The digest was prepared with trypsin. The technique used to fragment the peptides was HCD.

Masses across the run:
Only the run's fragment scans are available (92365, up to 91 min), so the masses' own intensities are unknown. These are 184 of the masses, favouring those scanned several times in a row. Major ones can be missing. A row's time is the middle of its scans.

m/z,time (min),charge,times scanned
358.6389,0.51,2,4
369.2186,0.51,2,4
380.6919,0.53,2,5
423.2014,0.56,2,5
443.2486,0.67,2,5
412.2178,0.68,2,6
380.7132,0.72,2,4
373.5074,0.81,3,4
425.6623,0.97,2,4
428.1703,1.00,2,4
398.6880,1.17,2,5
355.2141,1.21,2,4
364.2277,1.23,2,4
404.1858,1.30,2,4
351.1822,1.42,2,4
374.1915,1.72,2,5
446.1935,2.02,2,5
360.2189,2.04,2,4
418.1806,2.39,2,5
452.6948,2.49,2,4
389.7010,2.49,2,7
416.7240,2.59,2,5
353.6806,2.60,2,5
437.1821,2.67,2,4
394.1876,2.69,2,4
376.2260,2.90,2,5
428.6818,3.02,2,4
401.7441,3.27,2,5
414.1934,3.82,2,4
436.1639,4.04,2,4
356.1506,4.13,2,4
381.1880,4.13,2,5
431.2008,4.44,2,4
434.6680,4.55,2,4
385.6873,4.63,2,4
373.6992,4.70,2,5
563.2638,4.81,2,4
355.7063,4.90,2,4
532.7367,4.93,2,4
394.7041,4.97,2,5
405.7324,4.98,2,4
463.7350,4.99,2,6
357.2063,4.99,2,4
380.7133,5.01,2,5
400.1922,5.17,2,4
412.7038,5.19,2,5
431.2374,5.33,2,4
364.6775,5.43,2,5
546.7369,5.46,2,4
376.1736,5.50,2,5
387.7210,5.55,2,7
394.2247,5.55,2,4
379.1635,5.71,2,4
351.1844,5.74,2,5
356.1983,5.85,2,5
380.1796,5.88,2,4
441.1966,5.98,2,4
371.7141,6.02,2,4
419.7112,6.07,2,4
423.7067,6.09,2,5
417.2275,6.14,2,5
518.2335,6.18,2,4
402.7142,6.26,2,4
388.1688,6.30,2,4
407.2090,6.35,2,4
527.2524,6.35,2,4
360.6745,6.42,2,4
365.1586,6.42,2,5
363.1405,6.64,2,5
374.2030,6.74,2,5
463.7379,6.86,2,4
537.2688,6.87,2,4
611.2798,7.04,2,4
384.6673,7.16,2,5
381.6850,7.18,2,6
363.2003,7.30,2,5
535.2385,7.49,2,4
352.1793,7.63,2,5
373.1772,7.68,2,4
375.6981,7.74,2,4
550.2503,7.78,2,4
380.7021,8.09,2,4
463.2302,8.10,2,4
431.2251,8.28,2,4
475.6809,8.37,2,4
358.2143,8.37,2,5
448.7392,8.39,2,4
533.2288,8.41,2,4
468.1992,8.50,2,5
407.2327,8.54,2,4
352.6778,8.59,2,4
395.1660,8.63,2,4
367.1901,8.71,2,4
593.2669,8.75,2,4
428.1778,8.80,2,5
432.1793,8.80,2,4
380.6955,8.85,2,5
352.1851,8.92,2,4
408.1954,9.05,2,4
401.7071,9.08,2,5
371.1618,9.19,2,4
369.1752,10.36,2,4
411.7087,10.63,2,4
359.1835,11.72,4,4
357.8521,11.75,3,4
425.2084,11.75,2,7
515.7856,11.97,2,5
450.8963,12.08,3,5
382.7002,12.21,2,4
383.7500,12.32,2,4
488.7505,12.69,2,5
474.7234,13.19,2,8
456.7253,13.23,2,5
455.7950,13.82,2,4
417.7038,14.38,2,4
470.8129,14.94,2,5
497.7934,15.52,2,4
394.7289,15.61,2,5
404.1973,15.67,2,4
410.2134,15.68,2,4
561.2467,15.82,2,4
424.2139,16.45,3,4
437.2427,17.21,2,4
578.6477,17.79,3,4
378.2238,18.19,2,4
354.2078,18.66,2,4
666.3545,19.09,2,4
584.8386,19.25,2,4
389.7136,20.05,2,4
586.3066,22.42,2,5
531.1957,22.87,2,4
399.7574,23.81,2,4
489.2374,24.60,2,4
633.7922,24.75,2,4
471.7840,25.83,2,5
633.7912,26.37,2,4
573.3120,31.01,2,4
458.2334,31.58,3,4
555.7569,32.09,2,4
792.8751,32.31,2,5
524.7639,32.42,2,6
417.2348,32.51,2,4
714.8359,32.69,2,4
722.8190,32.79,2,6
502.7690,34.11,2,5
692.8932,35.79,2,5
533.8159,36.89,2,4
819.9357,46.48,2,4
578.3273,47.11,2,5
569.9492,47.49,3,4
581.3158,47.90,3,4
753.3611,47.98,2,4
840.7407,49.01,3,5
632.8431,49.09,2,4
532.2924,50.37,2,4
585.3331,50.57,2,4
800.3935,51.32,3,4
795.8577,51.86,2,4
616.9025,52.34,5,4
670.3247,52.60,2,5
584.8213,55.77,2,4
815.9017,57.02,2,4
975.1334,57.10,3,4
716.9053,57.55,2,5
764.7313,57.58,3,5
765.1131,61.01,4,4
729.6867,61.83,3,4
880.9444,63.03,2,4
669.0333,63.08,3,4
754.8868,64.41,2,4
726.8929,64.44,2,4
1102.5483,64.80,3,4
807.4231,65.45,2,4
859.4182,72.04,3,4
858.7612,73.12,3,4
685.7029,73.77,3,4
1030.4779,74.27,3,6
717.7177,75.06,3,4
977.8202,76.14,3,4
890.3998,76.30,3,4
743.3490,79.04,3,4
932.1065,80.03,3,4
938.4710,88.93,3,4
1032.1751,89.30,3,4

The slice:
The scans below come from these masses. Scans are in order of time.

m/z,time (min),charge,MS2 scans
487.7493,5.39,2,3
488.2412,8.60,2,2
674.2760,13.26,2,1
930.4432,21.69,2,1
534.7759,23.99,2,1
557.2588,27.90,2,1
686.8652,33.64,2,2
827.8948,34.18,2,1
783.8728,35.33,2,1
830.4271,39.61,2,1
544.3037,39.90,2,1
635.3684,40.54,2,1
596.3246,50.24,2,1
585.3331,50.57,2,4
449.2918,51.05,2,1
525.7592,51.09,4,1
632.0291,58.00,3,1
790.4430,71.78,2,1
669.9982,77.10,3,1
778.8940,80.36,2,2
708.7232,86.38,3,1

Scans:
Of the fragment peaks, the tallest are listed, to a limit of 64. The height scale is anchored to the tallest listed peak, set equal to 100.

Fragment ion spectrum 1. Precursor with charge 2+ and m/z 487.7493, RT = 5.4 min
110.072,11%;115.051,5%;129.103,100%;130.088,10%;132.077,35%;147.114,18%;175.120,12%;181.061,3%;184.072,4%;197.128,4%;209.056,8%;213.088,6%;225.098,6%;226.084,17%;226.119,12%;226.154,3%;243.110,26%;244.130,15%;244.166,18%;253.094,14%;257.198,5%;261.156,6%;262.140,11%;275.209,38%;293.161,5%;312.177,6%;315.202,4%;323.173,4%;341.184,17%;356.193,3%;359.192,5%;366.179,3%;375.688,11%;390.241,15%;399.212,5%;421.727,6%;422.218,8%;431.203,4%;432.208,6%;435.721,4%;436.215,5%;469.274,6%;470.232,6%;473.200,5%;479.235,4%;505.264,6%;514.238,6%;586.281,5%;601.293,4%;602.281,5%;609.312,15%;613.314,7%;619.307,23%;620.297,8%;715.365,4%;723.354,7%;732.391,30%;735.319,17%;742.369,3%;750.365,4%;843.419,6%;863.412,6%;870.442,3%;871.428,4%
Proposed peptide: NQINDKDK
ID confidence: confident
Alternative assignments: none found
What each peak is: 129.10 (y(1)-H2O), 130.09 (y(1)-NH3), 147.11 (y(1)), 225.10 (b(2)-H2O), 226.08 (b(2)-NH3), 243.11 (b(2)), 244.13 (y(2)-H2O), 262.14 (y(2)), 356.19 (b(3)), 390.24 (y(3)), 421.73 (y(7)-H2O^2), 422.22 (y(7)-NH3^2), 470.23 (b(4)), 473.20 (internal NDKD), 479.24 (parent-NH3^2), 505.26 (y(4)), 601.29 (y(5)-H2O), 602.28 (y(5)-NH3), 619.31 (y(5)), 715.37 (y(6)-NH3), 732.39 (y(6)), 843.42 (y(7)-NH3)

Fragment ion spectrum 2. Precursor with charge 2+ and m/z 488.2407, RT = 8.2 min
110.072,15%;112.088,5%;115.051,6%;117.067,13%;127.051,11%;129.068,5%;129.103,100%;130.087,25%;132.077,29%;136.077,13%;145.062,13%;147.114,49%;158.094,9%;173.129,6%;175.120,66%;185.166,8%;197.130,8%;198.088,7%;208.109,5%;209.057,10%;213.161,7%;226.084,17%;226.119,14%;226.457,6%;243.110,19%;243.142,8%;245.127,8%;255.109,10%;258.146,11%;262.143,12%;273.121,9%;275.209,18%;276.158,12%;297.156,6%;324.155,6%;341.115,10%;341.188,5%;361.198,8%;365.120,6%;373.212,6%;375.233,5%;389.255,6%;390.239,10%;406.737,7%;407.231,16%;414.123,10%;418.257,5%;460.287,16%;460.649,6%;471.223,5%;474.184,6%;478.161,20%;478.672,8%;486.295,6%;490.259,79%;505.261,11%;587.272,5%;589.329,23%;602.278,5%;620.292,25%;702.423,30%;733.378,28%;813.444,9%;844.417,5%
Compared with scan 1, the neutral mass is about 0.98 Da heavier. The peaks in common include that scan's b(2), y(1), y(2), y(3) and y(4). Shifted by that mass: scan 1's b(4) to 471.22, y(5) to 620.29, y(6) to 733.38.
Proposed peptide: NQIN(+0.98)DKDK
ID confidence: confident
Alternative assignments: none found
What each peak is: 129.10 (y(1)-H2O), 130.09 (y(1)-NH3), 147.11 (y(1)), 226.08 (b(2)-NH3), 243.11 (b(2)), 262.14 (y(2)), 373.21 (y(3)-NH3), 390.24 (y(3)), 471.22 (b(4)), 474.18 (internal N(+0.98)DKD), 505.26 (y(4)), 602.28 (y(5)-H2O), 620.29 (y(5)), 733.38 (y(6)), 844.42 (y(7)-NH3)

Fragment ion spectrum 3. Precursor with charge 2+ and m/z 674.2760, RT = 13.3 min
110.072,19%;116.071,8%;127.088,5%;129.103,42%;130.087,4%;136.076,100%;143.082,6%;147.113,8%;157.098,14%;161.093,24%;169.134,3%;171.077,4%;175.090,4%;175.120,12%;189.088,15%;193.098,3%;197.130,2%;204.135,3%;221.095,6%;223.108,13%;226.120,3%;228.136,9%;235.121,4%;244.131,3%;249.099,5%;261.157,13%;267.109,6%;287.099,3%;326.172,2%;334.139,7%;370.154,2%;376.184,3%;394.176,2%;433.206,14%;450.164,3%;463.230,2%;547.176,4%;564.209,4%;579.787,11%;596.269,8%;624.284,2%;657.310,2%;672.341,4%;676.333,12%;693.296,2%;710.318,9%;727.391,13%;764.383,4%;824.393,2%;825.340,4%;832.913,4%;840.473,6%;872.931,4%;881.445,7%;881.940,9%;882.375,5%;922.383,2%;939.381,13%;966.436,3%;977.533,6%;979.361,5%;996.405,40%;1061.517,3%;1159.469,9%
Proposed peptide: TSYGGGDNYGDNK
ID confidence: confident
Alternative assignments: none found
What each peak is: 129.10 (y(1)-H2O), 130.09 (y(1)-NH3), 136.08 (imm. Y), 147.11 (y(1)), 161.09 (a(2)), 171.08 (b(2)-H2O), 189.09 (b(2)), 193.10 (internal YG-CO), 221.10 (internal YG), 244.13 (y(2)-NH3), 261.16 (y(2)), 287.10 (internal GDN), 334.14 (b(3)-H2O), 376.18 (y(3)), 433.21 (y(4)), 450.16 (internal GDNY), 596.27 (y(5)), 710.32 (y(6)), 825.34 (y(7)), 939.38 (y(9)), 996.41 (y(10)), 1159.47 (y(11))

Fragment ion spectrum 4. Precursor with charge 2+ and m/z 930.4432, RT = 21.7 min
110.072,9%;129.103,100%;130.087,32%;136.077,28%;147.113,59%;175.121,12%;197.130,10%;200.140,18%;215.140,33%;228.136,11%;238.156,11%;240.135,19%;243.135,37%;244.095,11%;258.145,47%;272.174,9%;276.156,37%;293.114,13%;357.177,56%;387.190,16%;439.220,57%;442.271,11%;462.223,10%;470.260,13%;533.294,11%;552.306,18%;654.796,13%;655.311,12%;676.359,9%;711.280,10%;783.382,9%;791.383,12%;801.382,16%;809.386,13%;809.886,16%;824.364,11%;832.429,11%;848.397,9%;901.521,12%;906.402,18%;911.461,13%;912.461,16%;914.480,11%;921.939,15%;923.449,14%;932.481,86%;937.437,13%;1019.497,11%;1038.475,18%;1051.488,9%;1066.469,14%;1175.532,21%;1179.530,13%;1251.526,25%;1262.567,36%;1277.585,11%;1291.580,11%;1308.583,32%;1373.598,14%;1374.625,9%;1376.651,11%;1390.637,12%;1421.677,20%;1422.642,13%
Proposed peptide: IENLQSHDNQEIYEK
ID confidence: confident
Alternative assignments: none found
What each peak is: 110.07 (imm. H), 129.10 (y(1)-H2O), 130.09 (y(1)-NH3), 136.08 (imm. Y), 147.11 (y(1)), 200.14 (internal NL-CO), 215.14 (a(2)), 228.14 (internal NL), 243.14 (b(2)), 244.10 (internal EN), 258.15 (y(2)-H2O), 276.16 (y(2)), 293.11 (internal YE), 357.18 (b(3)), 439.22 (y(3)), 462.22 (y(7)^2), 470.26 (b(4)), 552.31 (y(4)), 654.80 (b(11)^2), 791.38 (y(6)-H2O), 809.39 (y(13)^2), 809.89 (y(13)^2 M+1), 848.40 (b(14)-H2O^2), 921.94 (parent-NH3^2), 923.45 (y(7)), 937.44 (b(8)), 1038.48 (y(8)), 1051.49 (b(9)), 1175.53 (y(9)), 1179.53 (b(10)), 1262.57 (y(10)), 1308.58 (b(11)), 1373.60 (y(11)-NH3), 1390.64 (y(11)), 1421.68 (b(12))

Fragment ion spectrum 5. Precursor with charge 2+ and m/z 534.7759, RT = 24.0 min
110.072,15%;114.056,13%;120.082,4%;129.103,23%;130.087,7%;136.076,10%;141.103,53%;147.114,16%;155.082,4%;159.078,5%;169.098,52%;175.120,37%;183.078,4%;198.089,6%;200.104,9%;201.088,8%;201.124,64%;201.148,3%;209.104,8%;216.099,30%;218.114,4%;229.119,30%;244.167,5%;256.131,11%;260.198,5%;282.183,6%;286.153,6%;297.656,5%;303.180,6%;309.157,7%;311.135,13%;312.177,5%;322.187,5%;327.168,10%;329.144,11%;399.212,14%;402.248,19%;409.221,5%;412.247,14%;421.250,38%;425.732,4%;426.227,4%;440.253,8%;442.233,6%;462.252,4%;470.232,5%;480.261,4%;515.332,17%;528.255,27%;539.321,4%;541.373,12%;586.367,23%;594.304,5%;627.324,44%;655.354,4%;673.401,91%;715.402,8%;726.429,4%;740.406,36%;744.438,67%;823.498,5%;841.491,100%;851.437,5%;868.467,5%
Proposed peptide: (+42.01)-ASQLVESHR
ID confidence: confident
Alternative assignments: none found
What each peak is: 110.07 (imm. H), 114.06 (b(1)), 175.12 (y(1)), 183.08 (b(2)-H2O), 201.09 (b(2)), 311.14 (b(3)-H2O), 312.18 (y(2)), 329.14 (b(3)), 399.21 (y(3)), 425.73 (y(7)-H2O^2), 426.23 (y(7)-NH3^2), 442.23 (b(4)), 528.26 (y(4)), 627.32 (y(5)), 740.41 (y(6)), 851.44 (y(7)-NH3), 868.47 (y(7))
Likely interfering peptide: VEPASAIVQR [z=2] - 229.12 (b(2)), 303.18 (y(2)), 402.25 (y(3)), 515.33 (y(4)), 586.37 (y(5)), 673.40 (y(6)), 744.44 (y(7)), 841.49 (y(8))

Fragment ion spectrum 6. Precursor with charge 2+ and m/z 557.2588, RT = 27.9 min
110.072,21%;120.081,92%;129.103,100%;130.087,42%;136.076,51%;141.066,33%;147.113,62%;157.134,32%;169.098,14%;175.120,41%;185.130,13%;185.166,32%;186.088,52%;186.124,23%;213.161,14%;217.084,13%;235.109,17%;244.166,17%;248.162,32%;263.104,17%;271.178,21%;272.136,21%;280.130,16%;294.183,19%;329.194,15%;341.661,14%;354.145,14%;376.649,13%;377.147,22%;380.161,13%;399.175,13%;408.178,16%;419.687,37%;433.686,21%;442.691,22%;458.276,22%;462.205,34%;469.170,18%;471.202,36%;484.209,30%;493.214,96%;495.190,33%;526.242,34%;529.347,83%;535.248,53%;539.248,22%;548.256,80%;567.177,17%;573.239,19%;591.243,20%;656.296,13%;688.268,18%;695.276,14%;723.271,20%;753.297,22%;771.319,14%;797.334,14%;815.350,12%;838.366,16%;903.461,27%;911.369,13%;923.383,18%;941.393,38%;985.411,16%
Proposed peptide: GGAIDDSVITK with a calcium ion in place of two protons (+37.947 Da) (unlocalised)
ID confidence: probable
Alternative assignments: none found
What each peak is: 129.10 (y(1)-H2O), 130.09 (y(1)-NH3), 147.11 (y(1)), 186.09 (b(3)), 248.16 (y(2)), 399.18 (y(7)-H2O^2), 408.18 (y(7)^2), 548.26 (parent-H2O^2), 567.18 (b(6)), 797.33 (y(7)-H2O), 815.35 (y(7))

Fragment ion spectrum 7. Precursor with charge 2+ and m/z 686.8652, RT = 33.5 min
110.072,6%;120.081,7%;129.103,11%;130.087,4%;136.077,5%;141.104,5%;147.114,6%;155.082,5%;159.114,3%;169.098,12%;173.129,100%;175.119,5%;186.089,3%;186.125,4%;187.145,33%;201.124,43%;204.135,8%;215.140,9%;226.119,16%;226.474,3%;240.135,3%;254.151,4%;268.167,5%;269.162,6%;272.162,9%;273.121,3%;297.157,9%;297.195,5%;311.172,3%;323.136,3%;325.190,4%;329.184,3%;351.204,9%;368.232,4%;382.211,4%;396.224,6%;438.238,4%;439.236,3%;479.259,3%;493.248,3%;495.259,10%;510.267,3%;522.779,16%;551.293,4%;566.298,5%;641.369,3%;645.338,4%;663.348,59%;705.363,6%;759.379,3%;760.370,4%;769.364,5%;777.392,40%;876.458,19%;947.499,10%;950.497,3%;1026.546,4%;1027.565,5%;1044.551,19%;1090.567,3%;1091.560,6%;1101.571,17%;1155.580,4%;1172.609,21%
Proposed peptide: TVAGPAVNPAGSFGK
ID confidence: confident
Alternative assignments: none found
What each peak is: 120.08 (imm. F), 129.10 (y(1)-H2O), 130.09 (y(1)-NH3), 141.10 (internal PA-CO), 147.11 (y(1)), 155.08 (internal GP), 169.10 (internal PA), 173.13 (a(2)), 186.13 (y(2)-H2O), 201.12 (b(2)), 204.14 (y(2)), 226.12 (internal AGP), 254.15 (b(3)-H2O), 268.17 (internal PAV), 272.16 (b(3)), 297.16 (internal AGPA), 311.17 (b(4)-H2O), 325.19 (internal VAGP), 329.18 (b(4)), 351.20 (y(3)), 382.21 (internal PAVN), 438.24 (y(4)), 479.26 (b(6)-H2O), 495.26 (y(5)), 522.78 (y(11)^2), 551.29 (y(12)^2), 566.30 (y(6)), 645.34 (y(7)-H2O), 663.35 (y(7)), 759.38 (y(8)-H2O), 760.37 (y(8)-NH3), 777.39 (y(8)), 876.46 (y(9)), 947.50 (y(10)), 1026.55 (y(11)-H2O), 1044.55 (y(11)), 1101.57 (y(12)), 1155.58 (y(13)-NH3), 1172.61 (y(13))

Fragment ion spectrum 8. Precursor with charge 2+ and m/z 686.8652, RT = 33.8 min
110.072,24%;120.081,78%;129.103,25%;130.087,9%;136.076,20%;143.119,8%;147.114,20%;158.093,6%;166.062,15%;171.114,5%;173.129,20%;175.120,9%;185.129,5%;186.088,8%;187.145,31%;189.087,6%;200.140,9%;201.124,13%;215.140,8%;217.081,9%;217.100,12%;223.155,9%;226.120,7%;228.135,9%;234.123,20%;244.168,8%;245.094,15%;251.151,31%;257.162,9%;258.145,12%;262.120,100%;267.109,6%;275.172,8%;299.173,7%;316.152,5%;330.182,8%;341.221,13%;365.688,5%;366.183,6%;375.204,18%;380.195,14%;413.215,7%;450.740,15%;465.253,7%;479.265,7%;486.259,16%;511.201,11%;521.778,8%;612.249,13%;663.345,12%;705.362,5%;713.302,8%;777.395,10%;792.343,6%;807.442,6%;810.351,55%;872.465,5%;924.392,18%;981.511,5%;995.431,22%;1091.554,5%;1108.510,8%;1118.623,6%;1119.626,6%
The same precursor as scan 7 and at about the same time. The peaks in common include that scan's b(2), y(1), y(7) and y(8).
Proposed peptide: TVAGPAVNPAGSFGK
ID confidence: probable
Alternative assignments: none found
What each peak is: 120.08 (imm. F), 129.10 (y(1)-H2O), 130.09 (y(1)-NH3), 147.11 (y(1)), 173.13 (a(2)), 201.12 (b(2)), 226.12 (internal AGP), 228.14 (internal VAG), 244.17 (a(3)), 380.20 (y(8)-H2O^2), 465.25 (y(10)-H2O^2), 479.27 (b(6)-H2O), 663.35 (y(7)), 777.40 (y(8)), 807.44 (b(9))

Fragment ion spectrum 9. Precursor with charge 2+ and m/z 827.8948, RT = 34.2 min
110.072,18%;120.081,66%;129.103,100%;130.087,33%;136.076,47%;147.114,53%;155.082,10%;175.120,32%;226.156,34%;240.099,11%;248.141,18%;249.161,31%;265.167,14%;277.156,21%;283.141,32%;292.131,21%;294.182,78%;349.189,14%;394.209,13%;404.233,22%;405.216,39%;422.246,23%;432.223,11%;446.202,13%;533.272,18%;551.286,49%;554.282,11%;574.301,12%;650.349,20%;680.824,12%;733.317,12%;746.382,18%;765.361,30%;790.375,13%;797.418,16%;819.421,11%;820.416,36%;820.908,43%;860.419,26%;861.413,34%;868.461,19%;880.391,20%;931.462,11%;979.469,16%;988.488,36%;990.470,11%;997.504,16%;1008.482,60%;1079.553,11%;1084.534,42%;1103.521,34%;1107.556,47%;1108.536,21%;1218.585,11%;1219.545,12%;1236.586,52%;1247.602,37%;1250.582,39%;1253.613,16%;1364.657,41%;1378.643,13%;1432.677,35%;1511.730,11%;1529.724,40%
Proposed peptide: IYQEMKEEEAQTR
ID confidence: unlikely
Alternative assignments: none found
What each peak is: 136.08 (imm. Y), 175.12 (y(1)), 249.16 (a(2)), 277.16 (b(2)), 404.23 (y(3)), 405.22 (b(3)), 680.82 (y(11)-H2O^2), 1103.52 (y(9)-H2O), 1250.58 (y(10)), 1378.64 (y(11))

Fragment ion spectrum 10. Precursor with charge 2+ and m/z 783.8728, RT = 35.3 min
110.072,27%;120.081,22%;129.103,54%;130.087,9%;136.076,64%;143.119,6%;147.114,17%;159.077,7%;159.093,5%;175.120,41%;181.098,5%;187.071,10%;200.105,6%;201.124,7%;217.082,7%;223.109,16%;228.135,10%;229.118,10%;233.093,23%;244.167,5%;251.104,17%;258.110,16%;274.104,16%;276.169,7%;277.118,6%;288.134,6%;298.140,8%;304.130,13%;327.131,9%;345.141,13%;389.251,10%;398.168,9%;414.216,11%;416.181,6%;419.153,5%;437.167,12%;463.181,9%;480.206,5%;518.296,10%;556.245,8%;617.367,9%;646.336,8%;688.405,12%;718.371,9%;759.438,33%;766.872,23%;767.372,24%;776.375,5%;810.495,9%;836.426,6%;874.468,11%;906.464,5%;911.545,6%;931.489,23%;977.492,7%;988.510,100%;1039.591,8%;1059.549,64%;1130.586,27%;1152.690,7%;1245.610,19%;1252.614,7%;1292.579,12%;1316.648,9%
Proposed peptide: YSADAAGGDAAVELTR
ID confidence: confident
Alternative assignments: none found
What each peak is: 136.08 (imm. Y), 159.08 (internal SA), 175.12 (y(1)), 187.07 (internal AD), 200.11 (internal AAG), 201.12 (internal VE-CO), 223.11 (a(2)), 229.12 (internal VE), 233.09 (b(2)-H2O), 251.10 (b(2)), 258.11 (internal ADA), 274.10 (internal SAD), 276.17 (y(2)), 304.13 (b(3)-H2O), 345.14 (internal SADA), 389.25 (y(3)), 437.17 (b(4)), 518.30 (y(4)), 617.37 (y(5)), 688.41 (y(6)), 759.44 (y(7)), 874.47 (y(8)), 931.49 (y(9)), 988.51 (y(10)), 1059.55 (y(11)), 1130.59 (y(12)), 1245.61 (y(13)), 1316.65 (y(14))

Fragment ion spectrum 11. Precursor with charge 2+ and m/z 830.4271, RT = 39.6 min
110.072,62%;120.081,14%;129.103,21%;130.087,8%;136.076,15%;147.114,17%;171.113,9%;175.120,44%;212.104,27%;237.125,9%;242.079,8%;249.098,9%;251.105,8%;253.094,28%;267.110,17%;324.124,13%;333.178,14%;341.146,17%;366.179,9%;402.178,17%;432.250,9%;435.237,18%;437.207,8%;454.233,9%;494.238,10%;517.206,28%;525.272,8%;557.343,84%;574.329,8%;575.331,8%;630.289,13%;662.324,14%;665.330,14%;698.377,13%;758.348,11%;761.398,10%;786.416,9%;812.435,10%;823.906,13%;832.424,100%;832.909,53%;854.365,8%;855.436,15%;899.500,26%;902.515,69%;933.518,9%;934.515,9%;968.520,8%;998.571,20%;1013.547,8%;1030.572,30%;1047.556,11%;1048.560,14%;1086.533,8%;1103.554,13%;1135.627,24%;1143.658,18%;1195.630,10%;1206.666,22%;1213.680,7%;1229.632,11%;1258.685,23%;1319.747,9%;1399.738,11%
Proposed peptide: TYHDIQPGSIIPYR
ID confidence: confident
Alternative assignments: none found
What each peak is: 110.07 (imm. H), 136.08 (imm. Y), 175.12 (y(1)), 237.13 (a(2)), 366.18 (internal HDI), 402.18 (b(3)), 435.24 (y(3)), 454.23 (internal DIQP), 494.24 (internal HDIQ), 517.21 (b(4)), 630.29 (b(5)), 698.38 (y(12)^2), 758.35 (b(6)), 902.52 (y(8)), 1013.55 (y(9)-NH3), 1030.57 (y(9)), 1143.66 (y(10)), 1258.69 (y(11))

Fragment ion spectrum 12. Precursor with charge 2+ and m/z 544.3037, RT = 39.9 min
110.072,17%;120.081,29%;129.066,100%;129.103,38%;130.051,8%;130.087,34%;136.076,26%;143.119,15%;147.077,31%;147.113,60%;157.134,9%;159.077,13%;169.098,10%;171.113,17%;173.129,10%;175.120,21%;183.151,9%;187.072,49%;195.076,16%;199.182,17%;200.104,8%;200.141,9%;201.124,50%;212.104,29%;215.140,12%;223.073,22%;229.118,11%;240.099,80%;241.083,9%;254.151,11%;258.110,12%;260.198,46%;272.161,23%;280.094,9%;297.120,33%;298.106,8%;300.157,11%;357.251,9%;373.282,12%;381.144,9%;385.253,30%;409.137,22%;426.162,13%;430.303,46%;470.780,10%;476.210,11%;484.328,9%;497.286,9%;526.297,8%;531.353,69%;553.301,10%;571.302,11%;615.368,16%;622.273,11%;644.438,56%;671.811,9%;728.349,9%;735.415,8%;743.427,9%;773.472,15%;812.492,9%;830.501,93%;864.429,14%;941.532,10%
Proposed peptide: EQGELTGLLK
ID confidence: confident
Alternative assignments: none found
What each peak is: 129.10 (y(1)-H2O), 130.09 (y(1)-NH3), 143.12 (internal GL-CO), 147.11 (y(1)), 159.08 (internal TG), 171.11 (internal GL), 187.07 (internal GE), 215.14 (internal LT), 240.10 (b(2)-H2O), 241.08 (b(2)-NH3), 254.15 (internal LTG-H2O), 258.11 (b(2)), 260.20 (y(2)), 272.16 (internal LTG), 297.12 (b(3)-H2O), 298.11 (b(3)-NH3), 300.16 (internal GEL), 373.28 (y(3)), 426.16 (b(4)-H2O), 430.30 (y(4)), 470.78 (y(9)-H2O^2), 531.35 (y(5)), 644.44 (y(6)), 773.47 (y(7)), 812.49 (y(8)-H2O), 830.50 (y(8)), 941.53 (y(9)-NH3)

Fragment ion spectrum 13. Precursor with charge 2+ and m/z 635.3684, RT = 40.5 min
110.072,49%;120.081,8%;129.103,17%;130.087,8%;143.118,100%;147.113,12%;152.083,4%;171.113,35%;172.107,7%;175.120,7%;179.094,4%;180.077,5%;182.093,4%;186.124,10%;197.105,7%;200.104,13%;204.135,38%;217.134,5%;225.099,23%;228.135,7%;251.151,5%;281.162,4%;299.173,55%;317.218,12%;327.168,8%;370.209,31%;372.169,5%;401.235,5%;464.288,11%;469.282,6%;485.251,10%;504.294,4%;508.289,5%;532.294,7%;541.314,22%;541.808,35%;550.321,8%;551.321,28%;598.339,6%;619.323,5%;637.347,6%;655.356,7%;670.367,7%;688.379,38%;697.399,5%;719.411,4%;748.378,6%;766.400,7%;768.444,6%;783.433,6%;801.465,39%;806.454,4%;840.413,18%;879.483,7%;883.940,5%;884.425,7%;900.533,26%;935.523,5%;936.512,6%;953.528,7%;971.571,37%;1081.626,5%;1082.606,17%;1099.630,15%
Proposed peptide: AVQAVLHSFLGK
ID confidence: confident
Alternative assignments: none found
What each peak is: 110.07 (imm. H), 120.08 (imm. F), 129.10 (y(1)-H2O), 130.09 (y(1)-NH3), 143.12 (a(2)), 147.11 (y(1)), 171.11 (b(2)), 172.11 (internal QA-CO), 186.12 (y(2)-H2O), 197.11 (internal HS-CO), 200.10 (internal QA), 204.14 (y(2)), 225.10 (internal HS), 228.14 (internal VQ), 251.15 (internal LH), 281.16 (b(3)-H2O), 299.17 (b(3)), 317.22 (y(3)), 370.21 (b(4)), 372.17 (internal HSF), 401.24 (y(7)^2), 464.29 (y(4)), 469.28 (b(5)), 485.25 (internal LHSF), 541.31 (y(10)-H2O^2), 541.81 (y(10)-NH3^2), 550.32 (y(10)^2), 551.32 (y(5)), 670.37 (y(6)-H2O), 688.38 (y(6)), 801.47 (y(7)), 806.45 (b(8)), 900.53 (y(8)), 953.53 (b(9)), 971.57 (y(9)), 1081.63 (y(10)-H2O), 1082.61 (y(10)-NH3), 1099.63 (y(10))

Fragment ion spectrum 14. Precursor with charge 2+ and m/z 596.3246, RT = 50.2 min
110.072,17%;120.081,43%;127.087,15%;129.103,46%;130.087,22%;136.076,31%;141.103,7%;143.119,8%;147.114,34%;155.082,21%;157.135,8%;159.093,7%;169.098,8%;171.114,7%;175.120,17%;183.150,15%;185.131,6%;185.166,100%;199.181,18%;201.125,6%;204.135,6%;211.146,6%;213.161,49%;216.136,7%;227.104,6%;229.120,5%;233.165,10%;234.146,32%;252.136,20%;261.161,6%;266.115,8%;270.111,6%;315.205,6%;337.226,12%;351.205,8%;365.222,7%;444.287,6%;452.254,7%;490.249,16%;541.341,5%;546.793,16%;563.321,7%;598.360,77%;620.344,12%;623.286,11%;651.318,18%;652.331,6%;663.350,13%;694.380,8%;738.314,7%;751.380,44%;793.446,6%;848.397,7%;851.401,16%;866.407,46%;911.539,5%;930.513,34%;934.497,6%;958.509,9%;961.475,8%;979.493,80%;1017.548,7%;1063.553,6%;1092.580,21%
Proposed peptide: VLLDMGPPISK, carrying a sodium ion in place of a proton (+21.982 Da) at an undetermined site
ID confidence: probable
Alternative assignments: none found
What each peak is: 127.09 (internal GP-CO), 129.10 (y(1)-H2O), 130.09 (y(1)-NH3), 147.11 (y(1)), 155.08 (internal GP), 183.15 (internal PI-CO), 185.17 (a(2)), 201.13 (internal IS), 211.15 (internal PI), 213.16 (b(2)), 216.14 (y(2)-H2O), 234.15 (y(2)), 252.14 (internal GPP), 365.22 (internal GPPI), 444.29 (y(4)), 490.25 (y(9)^2), 541.34 (y(5)), 546.79 (y(10)^2), 598.36 (y(6)), 651.32 (b(6)), 848.40 (y(8)-H2O), 866.41 (y(8)), 930.51 (a(9)), 958.51 (b(9)), 961.48 (y(9)-H2O), 979.49 (y(9)), 1092.58 (y(10))

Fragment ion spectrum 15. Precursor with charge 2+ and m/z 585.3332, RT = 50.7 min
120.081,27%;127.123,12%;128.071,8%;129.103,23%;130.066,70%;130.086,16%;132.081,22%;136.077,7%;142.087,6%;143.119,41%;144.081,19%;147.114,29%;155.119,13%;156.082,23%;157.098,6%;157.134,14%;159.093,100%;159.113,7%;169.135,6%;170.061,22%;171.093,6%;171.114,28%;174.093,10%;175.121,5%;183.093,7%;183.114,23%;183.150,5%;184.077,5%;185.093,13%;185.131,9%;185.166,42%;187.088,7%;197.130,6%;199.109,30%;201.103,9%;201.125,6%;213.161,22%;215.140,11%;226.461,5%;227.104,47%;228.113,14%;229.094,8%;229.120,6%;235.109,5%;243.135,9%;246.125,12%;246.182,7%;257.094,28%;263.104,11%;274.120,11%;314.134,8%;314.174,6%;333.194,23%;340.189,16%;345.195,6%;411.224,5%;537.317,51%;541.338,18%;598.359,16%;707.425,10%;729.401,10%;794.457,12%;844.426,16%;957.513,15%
Relative to scan 14, this peptide measures about 21.98 Da lighter. The peaks in common include scan 14's b(2), y(1), y(5) and y(6). Shifted by that mass: that scan's y(8) to 844.43, y(9) to 957.51.
Proposed peptide: VLLDMGPPISK
ID confidence: confident
Alternative assignments: none found
What each peak is: 129.10 (y(1)-H2O), 130.09 (y(1)-NH3), 147.11 (y(1)), 185.17 (a(2)), 213.16 (b(2)), 541.34 (y(5)), 598.36 (y(6)), 729.40 (y(7)), 844.43 (y(8)), 957.51 (y(9))

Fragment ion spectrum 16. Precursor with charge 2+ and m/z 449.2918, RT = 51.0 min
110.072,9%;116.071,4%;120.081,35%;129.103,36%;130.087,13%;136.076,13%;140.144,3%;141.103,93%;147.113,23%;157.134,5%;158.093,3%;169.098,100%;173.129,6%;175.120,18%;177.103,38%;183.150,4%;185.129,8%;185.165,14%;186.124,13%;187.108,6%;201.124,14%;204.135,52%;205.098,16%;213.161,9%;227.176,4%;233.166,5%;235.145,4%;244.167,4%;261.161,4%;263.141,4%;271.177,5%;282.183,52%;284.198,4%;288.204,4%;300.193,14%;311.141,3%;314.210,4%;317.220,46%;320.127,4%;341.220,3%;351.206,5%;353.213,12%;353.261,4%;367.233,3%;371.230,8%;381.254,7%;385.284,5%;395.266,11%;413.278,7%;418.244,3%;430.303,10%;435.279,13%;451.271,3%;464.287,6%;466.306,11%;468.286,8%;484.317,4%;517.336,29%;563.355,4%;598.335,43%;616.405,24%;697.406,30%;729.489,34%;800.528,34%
Proposed peptide: PALVSILGK
ID confidence: confident
Alternative assignments: none found
What each peak is: 129.10 (y(1)-H2O), 130.09 (y(1)-NH3), 141.10 (a(2)), 147.11 (y(1)), 157.13 (internal AL-CO), 169.10 (b(2)), 173.13 (internal SI-CO), 185.13 (internal AL), 185.17 (internal LV-CO), 186.12 (y(2)-H2O), 187.11 (y(2)-NH3), 201.12 (internal SI), 204.14 (y(2)), 213.16 (internal LV), 227.18 (internal IL), 282.18 (b(3)), 284.20 (internal ALV), 300.19 (y(3)-NH3), 314.21 (internal SIL), 317.22 (y(3)), 371.23 (internal ALVS), 381.25 (b(4)), 413.28 (y(4)-NH3), 430.30 (y(4)), 468.29 (b(5)), 517.34 (y(5)), 563.36 (b(6)-H2O), 616.41 (y(6)), 729.49 (y(7)), 800.53 (y(8))

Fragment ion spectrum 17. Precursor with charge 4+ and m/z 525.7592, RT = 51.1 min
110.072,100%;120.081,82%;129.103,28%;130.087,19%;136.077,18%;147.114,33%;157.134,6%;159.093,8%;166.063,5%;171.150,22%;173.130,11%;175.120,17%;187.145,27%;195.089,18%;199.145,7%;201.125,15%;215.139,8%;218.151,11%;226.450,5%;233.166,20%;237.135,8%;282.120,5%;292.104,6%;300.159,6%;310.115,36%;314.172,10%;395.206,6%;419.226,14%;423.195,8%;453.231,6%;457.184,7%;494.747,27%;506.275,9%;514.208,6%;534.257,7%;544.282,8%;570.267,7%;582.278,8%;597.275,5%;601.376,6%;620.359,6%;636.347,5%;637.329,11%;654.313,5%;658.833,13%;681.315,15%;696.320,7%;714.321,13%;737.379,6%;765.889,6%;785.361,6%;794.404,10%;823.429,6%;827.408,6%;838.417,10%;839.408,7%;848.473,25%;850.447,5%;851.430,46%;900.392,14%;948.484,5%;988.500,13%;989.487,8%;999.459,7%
Proposed peptide: LDGHFGSLADVHGLFDSNAK
ID confidence: confident
Alternative assignments: none found
What each peak is: 110.07 (imm. H), 120.08 (imm. F), 129.10 (y(1)-H2O), 130.09 (y(1)-NH3), 147.11 (y(1)), 195.09 (internal GH), 201.13 (a(2)), 218.15 (y(2)), 237.14 (internal VH), 300.16 (internal LAD), 310.12 (internal DGH), 395.21 (a(4)), 419.23 (y(4)), 423.20 (b(4)), 457.18 (internal DGHF), 494.75 (y(9)^2), 534.26 (y(5)), 544.28 (y(10)^2), 570.27 (b(5)), 681.32 (y(6)), 696.32 (b(7)-H2O), 714.32 (b(7)), 737.38 (y(14)^2), 765.89 (y(15)^2), 794.40 (y(7)), 827.41 (b(8)), 839.41 (y(16)^2), 851.43 (y(8)), 988.50 (y(9))

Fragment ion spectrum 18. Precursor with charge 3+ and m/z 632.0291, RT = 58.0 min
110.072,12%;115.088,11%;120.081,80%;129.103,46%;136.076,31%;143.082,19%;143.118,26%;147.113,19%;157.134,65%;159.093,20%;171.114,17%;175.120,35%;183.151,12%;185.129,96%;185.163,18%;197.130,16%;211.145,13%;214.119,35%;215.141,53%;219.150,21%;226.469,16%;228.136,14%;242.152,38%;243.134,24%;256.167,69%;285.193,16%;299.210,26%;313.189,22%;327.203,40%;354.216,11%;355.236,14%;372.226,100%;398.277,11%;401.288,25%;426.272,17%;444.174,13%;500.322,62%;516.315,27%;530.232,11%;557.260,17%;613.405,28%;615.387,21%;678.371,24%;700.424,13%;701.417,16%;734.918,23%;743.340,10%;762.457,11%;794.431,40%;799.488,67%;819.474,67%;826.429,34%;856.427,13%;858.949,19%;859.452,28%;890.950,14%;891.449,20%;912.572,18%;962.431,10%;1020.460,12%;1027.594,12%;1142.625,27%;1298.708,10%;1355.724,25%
Proposed peptide: unassigned

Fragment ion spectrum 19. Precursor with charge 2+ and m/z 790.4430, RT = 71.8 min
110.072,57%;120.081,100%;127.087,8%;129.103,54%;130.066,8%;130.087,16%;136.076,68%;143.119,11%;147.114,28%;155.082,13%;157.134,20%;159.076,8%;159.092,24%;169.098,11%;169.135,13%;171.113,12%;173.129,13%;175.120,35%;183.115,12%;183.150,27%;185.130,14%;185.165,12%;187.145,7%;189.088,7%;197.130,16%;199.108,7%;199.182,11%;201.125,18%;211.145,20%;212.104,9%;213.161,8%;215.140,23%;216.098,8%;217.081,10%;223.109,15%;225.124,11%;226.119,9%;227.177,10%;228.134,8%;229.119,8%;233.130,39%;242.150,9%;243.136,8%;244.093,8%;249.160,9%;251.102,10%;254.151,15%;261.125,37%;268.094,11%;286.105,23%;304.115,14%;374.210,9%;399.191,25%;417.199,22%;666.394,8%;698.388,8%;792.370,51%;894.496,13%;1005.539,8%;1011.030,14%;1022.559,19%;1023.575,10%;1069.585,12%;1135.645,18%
Proposed peptide: LAPYIQDIFSITAK
ID confidence: probable
Alternative assignments: none found
What each peak is: 120.08 (imm. F), 129.10 (y(1)-H2O), 130.09 (y(1)-NH3), 136.08 (imm. Y), 147.11 (y(1)), 157.13 (a(2)), 185.13 (b(2)), 201.13 (y(2)-NH3), 374.21 (internal PYI), 666.39 (y(6)), 698.39 (y(12)^2), 894.50 (y(8)), 1005.54 (y(9)-NH3), 1022.56 (y(9)), 1135.65 (y(10))

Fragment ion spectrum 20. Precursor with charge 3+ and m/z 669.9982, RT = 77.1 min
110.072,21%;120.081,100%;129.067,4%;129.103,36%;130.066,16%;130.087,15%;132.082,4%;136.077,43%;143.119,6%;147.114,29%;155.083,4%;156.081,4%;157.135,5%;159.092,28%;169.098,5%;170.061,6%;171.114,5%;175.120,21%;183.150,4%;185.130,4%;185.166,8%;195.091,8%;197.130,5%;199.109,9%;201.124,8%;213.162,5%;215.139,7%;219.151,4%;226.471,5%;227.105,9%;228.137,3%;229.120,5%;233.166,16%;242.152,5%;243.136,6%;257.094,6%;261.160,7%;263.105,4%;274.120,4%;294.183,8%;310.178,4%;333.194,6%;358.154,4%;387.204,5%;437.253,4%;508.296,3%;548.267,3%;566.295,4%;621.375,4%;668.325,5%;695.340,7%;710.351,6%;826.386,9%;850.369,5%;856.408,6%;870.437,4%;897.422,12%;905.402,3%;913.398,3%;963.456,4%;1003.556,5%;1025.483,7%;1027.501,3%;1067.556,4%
Proposed peptide: IEQPPASFLQAMEEYVR
ID confidence: confident
Alternative assignments: none found
What each peak is: 120.08 (imm. F), 136.08 (imm. Y), 175.12 (y(1)), 215.14 (a(2)), 243.14 (b(2)), 437.25 (y(3)), 548.27 (b(5)-NH3), 566.30 (y(4)), 695.34 (y(5)), 826.39 (y(6)), 870.44 (b(8)), 897.42 (y(7)), 1025.48 (y(8))

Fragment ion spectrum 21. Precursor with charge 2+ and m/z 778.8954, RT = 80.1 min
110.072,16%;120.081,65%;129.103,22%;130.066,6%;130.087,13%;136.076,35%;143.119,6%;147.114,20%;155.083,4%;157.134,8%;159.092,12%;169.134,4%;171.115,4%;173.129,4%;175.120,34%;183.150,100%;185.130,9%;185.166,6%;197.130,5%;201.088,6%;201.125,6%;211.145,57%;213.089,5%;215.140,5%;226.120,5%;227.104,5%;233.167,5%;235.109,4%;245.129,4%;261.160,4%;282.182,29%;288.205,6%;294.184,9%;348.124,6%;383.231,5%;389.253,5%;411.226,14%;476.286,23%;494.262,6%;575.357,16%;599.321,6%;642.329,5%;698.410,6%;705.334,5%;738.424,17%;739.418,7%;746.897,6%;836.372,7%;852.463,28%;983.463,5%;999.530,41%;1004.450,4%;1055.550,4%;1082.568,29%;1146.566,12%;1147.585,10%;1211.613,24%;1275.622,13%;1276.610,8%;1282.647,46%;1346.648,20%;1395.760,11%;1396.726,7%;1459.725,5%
Proposed peptide: PLAEM(+15.99)FNYVSTLR
ID confidence: confident
Alternative assignments: none found
What each peak is: 120.08 (imm. F), 136.08 (imm. Y), 157.13 (internal LA-CO), 175.12 (y(1)), 183.15 (a(2)), 185.13 (internal LA), 197.13 (internal TL-H2O), 201.09 (internal AE), 211.15 (b(2)), 215.14 (internal TL), 282.18 (b(3)), 288.21 (y(2)), 348.12 (internal AEM(+15.99)), 383.23 (a(4)), 389.25 (y(3)), 411.23 (b(4)), 476.29 (y(4)), 494.26 (b(5)-CH4SO), 575.36 (y(5)), 705.33 (b(6)), 738.42 (y(6)), 746.90 (parent-CH4SO^2), 852.46 (y(7)), 999.53 (y(8)), 1082.57 (y(9)-CH4SO), 1146.57 (y(9)), 1211.61 (y(10)-CH4SO), 1275.62 (y(10)), 1282.65 (y(11)-CH4SO), 1346.65 (y(11)), 1459.73 (y(12))

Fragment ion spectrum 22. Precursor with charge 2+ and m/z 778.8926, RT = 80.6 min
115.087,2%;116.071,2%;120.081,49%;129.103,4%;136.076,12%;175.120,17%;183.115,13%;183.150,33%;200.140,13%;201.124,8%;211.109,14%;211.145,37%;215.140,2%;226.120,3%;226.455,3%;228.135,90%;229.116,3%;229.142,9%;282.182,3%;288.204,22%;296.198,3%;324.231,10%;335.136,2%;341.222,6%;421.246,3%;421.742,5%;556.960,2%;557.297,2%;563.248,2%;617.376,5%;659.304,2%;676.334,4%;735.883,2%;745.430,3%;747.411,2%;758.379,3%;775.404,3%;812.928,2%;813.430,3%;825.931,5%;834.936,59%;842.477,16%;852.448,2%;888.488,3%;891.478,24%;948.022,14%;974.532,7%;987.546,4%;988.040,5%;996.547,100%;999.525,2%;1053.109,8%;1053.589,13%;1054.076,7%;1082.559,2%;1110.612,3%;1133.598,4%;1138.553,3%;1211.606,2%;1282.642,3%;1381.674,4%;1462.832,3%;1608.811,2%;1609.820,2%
Proposed peptide: PLAEM(+15.99)FNYVSTLR
ID confidence: possible
Alternative assignments: none found
What each peak is: 120.08 (imm. F), 136.08 (imm. Y), 175.12 (y(1)), 183.15 (a(2)), 211.15 (b(2)), 282.18 (b(3)), 288.20 (y(2)), 999.53 (y(8)), 1211.61 (y(10)-CH4SO), 1282.64 (y(11)-CH4SO)

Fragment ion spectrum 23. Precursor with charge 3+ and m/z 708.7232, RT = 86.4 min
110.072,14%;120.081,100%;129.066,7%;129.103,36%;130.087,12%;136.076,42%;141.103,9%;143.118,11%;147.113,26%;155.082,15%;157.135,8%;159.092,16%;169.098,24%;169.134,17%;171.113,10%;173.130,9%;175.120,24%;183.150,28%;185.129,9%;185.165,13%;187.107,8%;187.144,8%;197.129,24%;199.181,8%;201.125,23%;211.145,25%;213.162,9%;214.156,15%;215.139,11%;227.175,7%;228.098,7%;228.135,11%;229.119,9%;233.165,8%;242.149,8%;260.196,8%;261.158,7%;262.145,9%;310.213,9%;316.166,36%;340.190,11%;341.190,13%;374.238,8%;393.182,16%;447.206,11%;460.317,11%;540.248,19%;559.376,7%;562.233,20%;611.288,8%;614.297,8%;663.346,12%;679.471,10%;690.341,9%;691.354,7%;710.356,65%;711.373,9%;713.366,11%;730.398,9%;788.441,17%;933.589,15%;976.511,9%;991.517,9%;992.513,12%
Proposed peptide: QIFQNVQM(+15.99)SVNFLVSLLK
ID confidence: probable
Alternative assignments: none found
What each peak is: 120.08 (imm. F), 129.10 (y(1)-H2O), 130.09 (y(1)-NH3), 147.11 (y(1)), 187.14 (y(3)^2), 214.16 (a(2)), 242.15 (b(2)), 260.20 (y(2)), 460.32 (y(4)), 559.38 (y(5)), 614.30 (b(5)-NH3), 713.37 (b(6)-NH3), 730.40 (b(6)), 933.59 (y(8))

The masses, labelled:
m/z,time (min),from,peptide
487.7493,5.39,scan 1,NQINDKDK
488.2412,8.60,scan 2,NQIN(+0.98)DKDK
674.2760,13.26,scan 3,TSYGGGDNYGDNK
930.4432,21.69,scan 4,IENLQSHDNQEIYEK
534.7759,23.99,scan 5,(+42.01)-ASQLVESHR
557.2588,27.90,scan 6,GGAIDDSVITK with a calcium ion in place of two protons (+37.947 Da) (unlocalised)
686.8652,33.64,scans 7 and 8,TVAGPAVNPAGSFGK
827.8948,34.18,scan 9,IYQEMKEEEAQTR (only a guess)
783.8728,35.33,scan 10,YSADAAGGDAAVELTR
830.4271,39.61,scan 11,TYHDIQPGSIIPYR
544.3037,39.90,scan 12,EQGELTGLLK
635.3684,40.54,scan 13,AVQAVLHSFLGK
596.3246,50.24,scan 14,VLLDMGPPISK with a sodium ion in place of a proton (+21.982 Da) (unlocalised)
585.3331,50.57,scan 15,VLLDMGPPISK
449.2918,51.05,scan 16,PALVSILGK
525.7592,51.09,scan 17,LDGHFGSLADVHGLFDSNAK
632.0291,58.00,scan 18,no label
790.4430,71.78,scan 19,LAPYIQDIFSITAK
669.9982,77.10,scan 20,IEQPPASFLQAMEEYVR
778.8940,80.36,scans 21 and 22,PLAEM(+15.99)FNYVSTLR
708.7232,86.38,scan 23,QIFQNVQM(+15.99)SVNFLVSLLK